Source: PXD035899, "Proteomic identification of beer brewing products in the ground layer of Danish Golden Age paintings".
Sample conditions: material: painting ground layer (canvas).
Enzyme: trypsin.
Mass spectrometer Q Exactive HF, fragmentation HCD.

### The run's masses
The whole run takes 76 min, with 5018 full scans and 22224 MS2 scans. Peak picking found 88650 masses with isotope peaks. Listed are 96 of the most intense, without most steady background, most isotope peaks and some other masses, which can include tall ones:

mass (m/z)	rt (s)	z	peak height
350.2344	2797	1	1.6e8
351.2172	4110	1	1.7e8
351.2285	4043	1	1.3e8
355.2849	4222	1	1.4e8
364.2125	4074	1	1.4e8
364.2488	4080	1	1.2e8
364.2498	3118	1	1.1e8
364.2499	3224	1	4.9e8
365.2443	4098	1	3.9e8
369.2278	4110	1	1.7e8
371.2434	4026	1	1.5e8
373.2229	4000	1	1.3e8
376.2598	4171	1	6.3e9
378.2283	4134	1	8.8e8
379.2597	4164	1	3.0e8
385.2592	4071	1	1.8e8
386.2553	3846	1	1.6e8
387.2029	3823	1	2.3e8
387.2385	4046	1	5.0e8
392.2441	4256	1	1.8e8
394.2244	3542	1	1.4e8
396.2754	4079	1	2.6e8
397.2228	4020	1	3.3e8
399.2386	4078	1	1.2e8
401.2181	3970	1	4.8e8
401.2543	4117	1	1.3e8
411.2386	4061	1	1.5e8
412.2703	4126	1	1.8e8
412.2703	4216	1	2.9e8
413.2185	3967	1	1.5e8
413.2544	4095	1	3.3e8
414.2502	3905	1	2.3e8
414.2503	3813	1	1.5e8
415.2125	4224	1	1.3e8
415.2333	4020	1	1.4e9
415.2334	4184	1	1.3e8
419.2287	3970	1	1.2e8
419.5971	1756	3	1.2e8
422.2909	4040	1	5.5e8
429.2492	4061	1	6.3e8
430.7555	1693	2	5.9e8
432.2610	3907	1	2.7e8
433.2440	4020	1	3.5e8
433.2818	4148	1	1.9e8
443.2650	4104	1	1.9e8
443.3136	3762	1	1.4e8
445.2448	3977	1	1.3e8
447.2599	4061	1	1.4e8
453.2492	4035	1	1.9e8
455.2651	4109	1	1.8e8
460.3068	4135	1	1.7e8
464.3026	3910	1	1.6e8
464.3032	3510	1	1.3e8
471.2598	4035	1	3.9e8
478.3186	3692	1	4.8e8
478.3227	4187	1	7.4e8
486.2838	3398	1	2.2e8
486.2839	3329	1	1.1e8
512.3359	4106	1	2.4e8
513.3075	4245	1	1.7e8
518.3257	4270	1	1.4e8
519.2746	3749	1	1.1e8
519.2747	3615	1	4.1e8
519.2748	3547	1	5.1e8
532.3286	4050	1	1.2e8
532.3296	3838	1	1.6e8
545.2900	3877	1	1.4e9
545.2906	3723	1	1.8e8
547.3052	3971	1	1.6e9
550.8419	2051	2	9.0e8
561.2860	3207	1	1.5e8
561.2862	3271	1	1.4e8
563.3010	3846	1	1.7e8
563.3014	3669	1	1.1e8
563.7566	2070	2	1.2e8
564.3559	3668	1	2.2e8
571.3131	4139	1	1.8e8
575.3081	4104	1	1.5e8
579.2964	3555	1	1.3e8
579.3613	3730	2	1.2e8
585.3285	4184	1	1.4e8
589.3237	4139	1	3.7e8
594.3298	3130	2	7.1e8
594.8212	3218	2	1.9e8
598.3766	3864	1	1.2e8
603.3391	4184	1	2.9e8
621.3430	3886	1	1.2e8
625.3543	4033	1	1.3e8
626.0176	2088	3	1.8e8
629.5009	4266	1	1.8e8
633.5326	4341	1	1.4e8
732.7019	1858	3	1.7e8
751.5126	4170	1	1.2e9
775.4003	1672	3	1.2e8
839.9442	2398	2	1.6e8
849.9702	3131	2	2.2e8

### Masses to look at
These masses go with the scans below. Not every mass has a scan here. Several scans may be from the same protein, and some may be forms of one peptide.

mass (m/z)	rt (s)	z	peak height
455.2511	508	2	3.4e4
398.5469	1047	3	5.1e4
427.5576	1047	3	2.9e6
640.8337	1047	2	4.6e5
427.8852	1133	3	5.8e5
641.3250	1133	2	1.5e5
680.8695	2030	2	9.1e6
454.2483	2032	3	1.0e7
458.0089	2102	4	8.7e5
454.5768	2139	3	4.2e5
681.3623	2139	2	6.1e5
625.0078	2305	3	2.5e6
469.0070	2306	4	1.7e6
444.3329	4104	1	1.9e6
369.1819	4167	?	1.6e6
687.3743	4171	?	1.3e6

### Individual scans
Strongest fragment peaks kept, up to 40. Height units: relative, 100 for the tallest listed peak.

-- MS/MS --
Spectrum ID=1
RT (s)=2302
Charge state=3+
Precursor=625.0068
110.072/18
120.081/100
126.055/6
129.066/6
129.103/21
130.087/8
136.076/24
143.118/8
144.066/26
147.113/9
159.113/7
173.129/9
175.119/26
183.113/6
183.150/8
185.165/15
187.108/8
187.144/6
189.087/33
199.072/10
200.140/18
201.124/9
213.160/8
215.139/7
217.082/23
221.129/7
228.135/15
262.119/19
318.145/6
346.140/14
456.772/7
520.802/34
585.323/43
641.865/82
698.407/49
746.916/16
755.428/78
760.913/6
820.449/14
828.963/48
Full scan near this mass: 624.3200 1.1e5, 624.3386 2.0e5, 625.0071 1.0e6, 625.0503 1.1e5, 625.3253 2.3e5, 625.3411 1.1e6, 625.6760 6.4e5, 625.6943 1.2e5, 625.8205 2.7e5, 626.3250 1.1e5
Candidates:
1) DTFNLLEQRPK[Carboxymethyl]IANR | 65%
Source protein: Globulin-3A (LOC101290596, I6QQ39, Triticum aestivum), if the peptide is right
Peak annotations: 120.081 [imm F] | 175.119 [y_1] | 189.087 [a_2] | 199.072 [b_2-H2O] | 200.140 [NL-CO internal] | 217.082 [b_2] | 228.135 [NL internal] | 262.119 [FN internal] | 346.140 [b_3-H2O] | 456.772 [y_7^2+] | 520.802 [y_8^2+] | 585.323 [y_9^2+] | 641.865 [y_10^2+] | 698.407 [y_11^2+] | 746.916 [y_12-NH3^2+] | 755.428 [y_12^2+] | 820.449 [y_13-NH3^2+] | 828.963 [y_13^2+]

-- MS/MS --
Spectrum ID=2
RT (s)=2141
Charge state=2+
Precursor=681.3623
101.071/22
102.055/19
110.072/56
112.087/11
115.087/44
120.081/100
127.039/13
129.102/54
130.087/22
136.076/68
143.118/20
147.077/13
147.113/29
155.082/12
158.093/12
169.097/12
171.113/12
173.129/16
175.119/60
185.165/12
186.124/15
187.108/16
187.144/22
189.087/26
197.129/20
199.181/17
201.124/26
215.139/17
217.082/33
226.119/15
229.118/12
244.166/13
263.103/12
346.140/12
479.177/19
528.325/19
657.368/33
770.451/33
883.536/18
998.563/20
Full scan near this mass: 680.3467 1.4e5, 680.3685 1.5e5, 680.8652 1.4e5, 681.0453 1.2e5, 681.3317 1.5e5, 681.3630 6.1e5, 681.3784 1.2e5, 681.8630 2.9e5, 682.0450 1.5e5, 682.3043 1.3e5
Candidates:
1) DTFN[Deamidated]LLEQRPK | 99%
Source protein: Globulin-3A (LOC101290596, I6QQ39, Triticum aestivum)
Peak annotations: 101.071 [imm Q] | 102.055 [imm E] | 112.087 [imm R-NH3] | 120.081 [imm F] | 129.102 [y_1-H2O] | 130.087 [y_1-NH3] | 147.113 [y_1] | 189.087 [a_2] | 217.082 [b_2] | 244.166 [y_2] | 346.140 [b_3-H2O] | 479.177 [b_4] | 528.325 [y_4] | 657.368 [y_5] | 770.451 [y_6] | 883.536 [y_7] | 998.563 [y_8]

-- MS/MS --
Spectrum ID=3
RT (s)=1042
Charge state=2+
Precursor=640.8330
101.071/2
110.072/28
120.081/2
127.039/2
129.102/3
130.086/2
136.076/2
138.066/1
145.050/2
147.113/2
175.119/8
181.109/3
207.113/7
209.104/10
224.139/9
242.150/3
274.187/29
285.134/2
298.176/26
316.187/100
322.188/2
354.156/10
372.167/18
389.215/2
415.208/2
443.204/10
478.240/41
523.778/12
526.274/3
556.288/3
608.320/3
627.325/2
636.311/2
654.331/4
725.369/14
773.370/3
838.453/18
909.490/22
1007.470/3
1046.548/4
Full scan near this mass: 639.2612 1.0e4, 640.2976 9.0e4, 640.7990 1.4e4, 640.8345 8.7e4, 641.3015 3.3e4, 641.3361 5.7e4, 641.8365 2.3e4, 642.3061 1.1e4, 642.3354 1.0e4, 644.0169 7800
Candidates:
1) SFHALAQHDVR | 99%
Source protein: Globulin-3A (LOC101290596, I6QQ39, Triticum aestivum)
Peak annotations: 101.071 [imm Q] | 110.072 [imm H] | 120.081 [imm F] | 175.119 [y_1] | 181.109 [HA-CO internal] | 207.113 [a_2] | 209.104 [HA internal] | 274.187 [y_2] | 285.134 [FH internal] | 322.188 [HAL internal] | 354.156 [b_3-H2O] | 372.167 [b_3] | 389.215 [y_3] | 415.208 [a_4] | 443.204 [b_4] | 523.778 [y_9^2+] | 526.274 [y_4] | 556.288 [b_5] | 627.325 [b_6] | 654.331 [y_5] | 725.369 [y_6] | 838.453 [y_7] | 909.490 [y_8] | 1007.470 [b_9] | 1046.548 [y_9]

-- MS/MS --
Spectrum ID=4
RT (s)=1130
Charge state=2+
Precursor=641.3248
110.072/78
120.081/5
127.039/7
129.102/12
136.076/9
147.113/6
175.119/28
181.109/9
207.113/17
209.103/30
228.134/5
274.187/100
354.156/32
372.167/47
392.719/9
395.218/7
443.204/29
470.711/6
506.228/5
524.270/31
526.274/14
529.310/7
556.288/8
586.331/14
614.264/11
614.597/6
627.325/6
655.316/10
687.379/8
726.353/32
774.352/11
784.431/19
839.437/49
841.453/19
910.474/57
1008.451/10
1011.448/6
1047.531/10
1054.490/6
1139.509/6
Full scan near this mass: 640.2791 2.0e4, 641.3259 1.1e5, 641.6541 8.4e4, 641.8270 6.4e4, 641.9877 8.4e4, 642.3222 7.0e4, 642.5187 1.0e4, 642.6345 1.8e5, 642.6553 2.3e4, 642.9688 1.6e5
Compared with scan 3, the neutral mass is about 0.98 Da heavier. Recurring here: that scan's b_3, b_4, b_5, b_6, y_1, y_2 and y_4. Shifted by that mass: that scan's b_9 to 1008.451, y_5 to 655.316, y_6 to 726.353, y_7 to 839.437, y_8 to 910.474.
Candidates:
1) SFHALAQ[Deamidated]HDVR | 99%
Source protein: Globulin-3A (LOC101290596, I6QQ39, Triticum aestivum)
Peak annotations: 110.072 [imm H] | 120.081 [imm F] | 175.119 [y_1] | 181.109 [HA-CO internal] | 207.113 [a_2] | 209.103 [HA internal] | 274.187 [y_2] | 354.156 [b_3-H2O] | 372.167 [b_3] | 443.204 [b_4] | 524.270 [y_9^2+] | 526.274 [y_4] | 556.288 [b_5] | 627.325 [b_6] | 655.316 [y_5] | 726.353 [y_6] | 839.437 [y_7] | 910.474 [y_8] | 1008.451 [b_9] | 1047.531 [y_9]

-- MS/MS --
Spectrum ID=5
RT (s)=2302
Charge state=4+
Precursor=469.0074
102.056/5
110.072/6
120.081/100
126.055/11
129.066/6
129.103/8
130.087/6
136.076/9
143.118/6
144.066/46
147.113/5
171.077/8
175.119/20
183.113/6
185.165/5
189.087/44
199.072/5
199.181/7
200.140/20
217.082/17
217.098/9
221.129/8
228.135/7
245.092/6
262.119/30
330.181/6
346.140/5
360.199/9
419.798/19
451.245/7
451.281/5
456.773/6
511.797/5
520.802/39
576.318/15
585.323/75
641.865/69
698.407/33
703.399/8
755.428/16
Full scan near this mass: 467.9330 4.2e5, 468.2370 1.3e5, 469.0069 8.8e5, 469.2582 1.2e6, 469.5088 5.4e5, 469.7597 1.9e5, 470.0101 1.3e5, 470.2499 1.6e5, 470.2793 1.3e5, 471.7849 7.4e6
Candidates:
1) DTFNLLEQRPK[Carboxymethyl]IANR | 70%
Source protein: Globulin-3A (LOC101290596, I6QQ39, Triticum aestivum), if the peptide is right
Peak annotations: 102.056 [imm E] | 120.081 [imm F] | 175.119 [y_1] | 189.087 [a_2] | 199.072 [b_2-H2O] | 200.140 [NL-CO internal] | 217.082 [b_2] | 228.135 [NL internal] | 262.119 [FN internal] | 346.140 [b_3-H2O] | 360.199 [y_3] | 456.773 [y_7^2+] | 520.802 [y_8^2+] | 576.318 [y_9-H2O^2+] | 585.323 [y_9^2+] | 641.865 [y_10^2+] | 698.407 [y_11^2+] | 755.428 [y_12^2+]

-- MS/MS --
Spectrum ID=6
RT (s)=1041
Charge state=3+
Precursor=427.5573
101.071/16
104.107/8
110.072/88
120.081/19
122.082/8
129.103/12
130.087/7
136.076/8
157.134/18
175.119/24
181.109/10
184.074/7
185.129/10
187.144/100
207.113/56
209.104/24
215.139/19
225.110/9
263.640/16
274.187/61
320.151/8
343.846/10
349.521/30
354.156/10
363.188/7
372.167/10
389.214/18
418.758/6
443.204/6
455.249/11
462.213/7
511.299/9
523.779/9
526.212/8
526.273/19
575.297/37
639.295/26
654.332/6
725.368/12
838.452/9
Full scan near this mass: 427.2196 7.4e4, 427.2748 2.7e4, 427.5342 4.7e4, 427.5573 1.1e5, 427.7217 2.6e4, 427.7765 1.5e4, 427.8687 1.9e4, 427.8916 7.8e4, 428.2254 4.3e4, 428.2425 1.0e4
The same neutral mass as scan 3, at another charge and at about the same time. The peaks in common include that scan's y_1, y_2, y_3, y_4, y_5, y_6, y_7 and y_9^2+.
Candidates:
1) SFHALAQHDVR | 99%
Source protein: Globulin-3A (LOC101290596, I6QQ39, Triticum aestivum)
Peak annotations: 101.071 [imm Q] | 110.072 [imm H] | 120.081 [imm F] | 157.134 [AL-CO internal] | 175.119 [y_1] | 181.109 [HA-CO internal] | 185.129 [AL internal] | 207.113 [a_2] | 209.104 [HA internal] | 263.640 [y_4^2+] | 274.187 [y_2] | 349.521 [y_9^3+] | 354.156 [b_3-H2O] | 363.188 [y_6^2+] | 372.167 [b_3] | 389.214 [y_3] | 443.204 [b_4] | 455.249 [y_8^2+] | 523.779 [y_9^2+] | 526.273 [y_4] | 654.332 [y_5] | 725.368 [y_6] | 838.452 [y_7]

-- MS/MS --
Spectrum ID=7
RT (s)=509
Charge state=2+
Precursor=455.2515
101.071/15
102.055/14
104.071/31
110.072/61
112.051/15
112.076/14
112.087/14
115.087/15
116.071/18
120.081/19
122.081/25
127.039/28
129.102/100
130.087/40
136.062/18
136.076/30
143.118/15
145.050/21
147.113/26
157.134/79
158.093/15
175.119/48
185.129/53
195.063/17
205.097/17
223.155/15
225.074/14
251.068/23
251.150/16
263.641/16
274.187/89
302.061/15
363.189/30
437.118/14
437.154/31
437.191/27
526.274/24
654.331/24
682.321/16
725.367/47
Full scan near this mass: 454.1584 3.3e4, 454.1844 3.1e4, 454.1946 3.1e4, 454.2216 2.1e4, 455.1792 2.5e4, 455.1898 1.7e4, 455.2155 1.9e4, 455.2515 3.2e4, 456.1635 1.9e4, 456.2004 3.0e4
Compared with scan 6, the neutral mass is about 371.16 Da lighter. The peaks in common include scan 6's y_1, y_2, y_4, y_4^2+, y_5, y_6 and y_6^2+.
Candidates:
1) ALAQHDVR | 98%
Source protein: Globulin-3A (LOC101290596, I6QQ39, Triticum aestivum)
Peak annotations: 101.071 [imm Q] | 110.072 [imm H] | 112.087 [imm R-NH3] | 157.134 [a_2] | 158.093 [y_1-NH3] | 175.119 [y_1] | 185.129 [b_2] | 263.641 [y_4^2+] | 274.187 [y_2] | 363.189 [y_6^2+] | 526.274 [y_4] | 654.331 [y_5] | 725.367 [y_6]

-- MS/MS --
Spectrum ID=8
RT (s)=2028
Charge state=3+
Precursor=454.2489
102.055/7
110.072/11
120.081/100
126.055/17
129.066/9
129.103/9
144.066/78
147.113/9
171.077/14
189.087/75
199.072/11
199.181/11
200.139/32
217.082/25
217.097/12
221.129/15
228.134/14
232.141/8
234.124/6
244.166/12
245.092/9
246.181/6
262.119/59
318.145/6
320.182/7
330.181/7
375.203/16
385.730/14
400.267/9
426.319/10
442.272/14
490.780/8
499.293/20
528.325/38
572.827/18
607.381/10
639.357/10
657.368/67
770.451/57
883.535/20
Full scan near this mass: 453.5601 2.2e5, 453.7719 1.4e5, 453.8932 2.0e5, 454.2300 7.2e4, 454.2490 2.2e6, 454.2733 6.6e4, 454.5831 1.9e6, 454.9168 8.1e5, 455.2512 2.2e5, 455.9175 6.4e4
Compared with scan 2, the neutral mass is about 0.99 Da lighter. Recurring here: that scan's b_2, y_1, y_2, y_4, y_5, y_6 and y_7.
Candidates:
1) DTFNLLEQRPK | 99%
Source protein: Globulin-3A (LOC101290596, I6QQ39, Triticum aestivum)
Peak annotations: 102.055 [imm E] | 120.081 [imm F] | 129.103 [y_1-H2O] | 147.113 [y_1] | 189.087 [a_2] | 199.072 [b_2-H2O] | 200.139 [NL-CO internal] | 217.082 [b_2] | 228.134 [NL internal] | 234.124 [FN-CO internal] | 244.166 [y_2] | 262.119 [FN internal] | 320.182 [y_5-H2O^2+] | 375.203 [FNL internal] | 385.730 [y_6^2+] | 400.267 [y_3] | 442.272 [y_7^2+] | 490.780 [y_8-NH3^2+] | 499.293 [y_8^2+] | 528.325 [y_4] | 572.827 [y_9^2+] | 639.357 [y_5-H2O] | 657.368 [y_5] | 770.451 [y_6] | 883.535 [y_7]

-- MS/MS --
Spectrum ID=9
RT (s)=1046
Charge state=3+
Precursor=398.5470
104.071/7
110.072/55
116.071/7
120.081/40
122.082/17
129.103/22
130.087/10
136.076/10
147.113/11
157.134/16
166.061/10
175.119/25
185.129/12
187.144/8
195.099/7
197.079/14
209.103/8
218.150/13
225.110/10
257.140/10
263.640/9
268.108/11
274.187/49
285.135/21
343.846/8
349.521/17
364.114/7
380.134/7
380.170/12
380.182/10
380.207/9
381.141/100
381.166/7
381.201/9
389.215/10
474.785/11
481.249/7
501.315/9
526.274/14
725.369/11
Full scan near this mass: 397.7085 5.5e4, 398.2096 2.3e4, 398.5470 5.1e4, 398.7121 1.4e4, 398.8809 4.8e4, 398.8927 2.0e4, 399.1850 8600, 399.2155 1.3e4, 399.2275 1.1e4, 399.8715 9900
Against scan 6, this peptide measures about 87.03 Da lighter. The two peak together, so the shorter may have broken off the longer in the ion source. Recurring here: scan 6's y_1, y_2, y_3, y_4, y_4^2+, y_6 and y_9^3+. Moved by the same mass: that scan's b_3 to 285.135 (b_2 here).
Candidates:
1) FHALAQHDVR | 99%
Source protein: Globulin-3A (LOC101290596, I6QQ39, Triticum aestivum)
Peak annotations: 110.072 [imm H] | 120.081 [imm F] | 175.119 [y_1] | 257.140 [a_2] | 263.640 [y_4^2+] | 274.187 [y_2] | 285.135 [b_2] | 349.521 [y_9^3+] | 389.215 [y_3] | 526.274 [y_4] | 725.369 [y_6]

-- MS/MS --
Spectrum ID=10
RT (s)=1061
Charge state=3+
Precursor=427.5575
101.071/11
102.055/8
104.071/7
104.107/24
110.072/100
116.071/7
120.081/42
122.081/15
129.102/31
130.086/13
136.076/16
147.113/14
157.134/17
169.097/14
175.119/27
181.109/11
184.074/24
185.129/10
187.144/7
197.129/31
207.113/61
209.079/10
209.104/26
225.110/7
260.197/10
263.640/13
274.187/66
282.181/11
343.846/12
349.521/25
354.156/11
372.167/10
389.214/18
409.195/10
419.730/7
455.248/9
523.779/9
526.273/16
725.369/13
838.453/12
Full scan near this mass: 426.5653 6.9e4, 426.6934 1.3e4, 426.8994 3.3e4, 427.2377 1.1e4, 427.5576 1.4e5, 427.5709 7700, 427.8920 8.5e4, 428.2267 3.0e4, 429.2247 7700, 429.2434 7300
Same precursor as scan 6 and at about the same time. Recurring here: scan 6's y_3, y_4, y_4^2+, y_6, y_7, y_8^2+, y_9^2+ and y_9^3+.
Candidates:
1) SFHALAQHDVR | 99%
Source protein: Globulin-3A (LOC101290596, I6QQ39, Triticum aestivum)
Peak annotations: 101.071 [imm Q] | 110.072 [imm H] | 120.081 [imm F] | 157.134 [AL-CO internal] | 175.119 [y_1] | 181.109 [HA-CO internal] | 185.129 [AL internal] | 207.113 [a_2] | 209.104 [HA internal] | 263.640 [y_4^2+] | 274.187 [y_2] | 349.521 [y_9^3+] | 354.156 [b_3-H2O] | 372.167 [b_3] | 389.214 [y_3] | 419.730 [y_7^2+] | 455.248 [y_8^2+] | 523.779 [y_9^2+] | 526.273 [y_4] | 725.369 [y_6] | 838.453 [y_7]

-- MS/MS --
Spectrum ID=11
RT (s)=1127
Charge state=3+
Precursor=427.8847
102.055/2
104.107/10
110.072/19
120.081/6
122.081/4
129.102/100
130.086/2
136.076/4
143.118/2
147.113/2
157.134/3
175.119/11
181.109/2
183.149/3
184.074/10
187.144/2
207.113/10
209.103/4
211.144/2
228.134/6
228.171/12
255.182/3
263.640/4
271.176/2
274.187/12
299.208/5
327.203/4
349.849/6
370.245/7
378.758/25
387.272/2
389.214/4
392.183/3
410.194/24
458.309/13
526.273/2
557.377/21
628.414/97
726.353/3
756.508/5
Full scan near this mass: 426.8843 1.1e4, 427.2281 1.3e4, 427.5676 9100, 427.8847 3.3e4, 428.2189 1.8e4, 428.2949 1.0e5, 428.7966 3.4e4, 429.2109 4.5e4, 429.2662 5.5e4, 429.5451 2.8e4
The same neutral mass as scan 4, in a different charge state and at about the same time. The peaks in common include scan 4's y_1, y_2, y_4 and y_6.
Candidates:
1) SFHALAQ[Deamidated]HDVR | 65%
Source protein: Globulin-3A (LOC101290596, I6QQ39, Triticum aestivum), if the peptide is right
Peak annotations: 110.072 [imm H] | 120.081 [imm F] | 175.119 [y_1] | 207.113 [a_2] | 263.640 [y_4^2+] | 274.187 [y_2] | 349.849 [y_9^3+] | 389.214 [y_3] | 526.273 [y_4] | 726.353 [y_6]

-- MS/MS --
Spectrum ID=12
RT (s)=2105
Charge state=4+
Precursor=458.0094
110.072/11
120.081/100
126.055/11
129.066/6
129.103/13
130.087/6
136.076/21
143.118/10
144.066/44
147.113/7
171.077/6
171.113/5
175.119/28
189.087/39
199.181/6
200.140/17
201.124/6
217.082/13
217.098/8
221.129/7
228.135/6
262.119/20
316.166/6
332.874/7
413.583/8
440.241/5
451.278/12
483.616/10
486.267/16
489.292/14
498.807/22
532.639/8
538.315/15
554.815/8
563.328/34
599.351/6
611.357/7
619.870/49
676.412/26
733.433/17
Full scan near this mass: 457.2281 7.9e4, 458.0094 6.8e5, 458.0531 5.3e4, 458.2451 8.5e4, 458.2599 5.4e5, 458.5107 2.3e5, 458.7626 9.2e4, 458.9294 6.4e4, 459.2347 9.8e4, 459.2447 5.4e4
Compared with scan 8, this peptide measures about 468.28 Da heavier. Shared peaks include scan 8's b_2. Shifted by that mass, divided by the ion's charge: that scan's y_6^2+ to 619.870 (y_10^2+ here), y_7^2+ to 676.412 (y_11^2+ here), y_8^2+ to 733.433 (y_12^2+ here).
Candidates:
1) DTFNLLEQRPK[Methyl]IANR | 75%
2) DTFNLLEQR[Methyl]PKIANR | 5%
Source protein: Globulin-3A (LOC101290596, I6QQ39, Triticum aestivum), if the peptide is right
Peak annotations for the leading candidate: 120.081 [imm F] | 175.119 [y_1] | 189.087 [a_2] | 200.140 [NL-CO internal] | 217.082 [b_2] | 228.135 [NL internal] | 262.119 [FN internal] | 332.874 [y_8^3+] | 413.583 [y_10^3+] | 451.278 [y_11^3+] | 489.292 [y_12^3+] | 498.807 [y_8^2+] | 538.315 [y_13^3+] | 554.815 [y_9-NH3^2+] | 563.328 [y_9^2+] | 611.357 [y_10-NH3^2+] | 619.870 [y_10^2+] | 676.412 [y_11^2+] | 733.433 [y_12^2+]

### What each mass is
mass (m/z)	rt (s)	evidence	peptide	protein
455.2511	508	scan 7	ALAQHDVR	Globulin-3A (I6QQ39)
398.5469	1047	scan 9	FHALAQHDVR	Globulin-3A (I6QQ39)
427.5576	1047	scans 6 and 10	SFHALAQHDVR	Globulin-3A (I6QQ39)
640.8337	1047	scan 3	SFHALAQHDVR	Globulin-3A (I6QQ39)
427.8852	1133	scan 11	SFHALAQ[Deamidated]HDVR (uncertain)	Globulin-3A (I6QQ39), if the peptide is right
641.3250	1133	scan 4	SFHALAQ[Deamidated]HDVR	Globulin-3A (I6QQ39)
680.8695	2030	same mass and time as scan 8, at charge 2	DTFNLLEQRPK	Globulin-3A (I6QQ39)
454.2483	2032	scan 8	DTFNLLEQRPK	Globulin-3A (I6QQ39)
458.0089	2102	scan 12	DTFNLLEQRPK[Methyl]IANR (uncertain)	Globulin-3A (I6QQ39), if the peptide is right
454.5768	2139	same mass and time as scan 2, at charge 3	DTFN[Deamidated]LLEQRPK	Globulin-3A (I6QQ39)
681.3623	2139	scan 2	DTFN[Deamidated]LLEQRPK	Globulin-3A (I6QQ39)
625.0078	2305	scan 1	DTFNLLEQRPK[Carboxymethyl]IANR (uncertain)	Globulin-3A (I6QQ39), if the peptide is right
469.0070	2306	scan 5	DTFNLLEQRPK[Carboxymethyl]IANR (uncertain)	Globulin-3A (I6QQ39), if the peptide is right
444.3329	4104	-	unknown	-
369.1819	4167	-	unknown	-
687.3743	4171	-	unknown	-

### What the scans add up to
- Scans 2, 3, 4, 6, 7, 8, 9 and 10: 4 peptides of Globulin-3A (LOC101290596, I6QQ39, Triticum aestivum). These scans cover residues 339-349 and 364-374 of its 588 residues. Scans 1, 5, 11 and 12 may belong here too.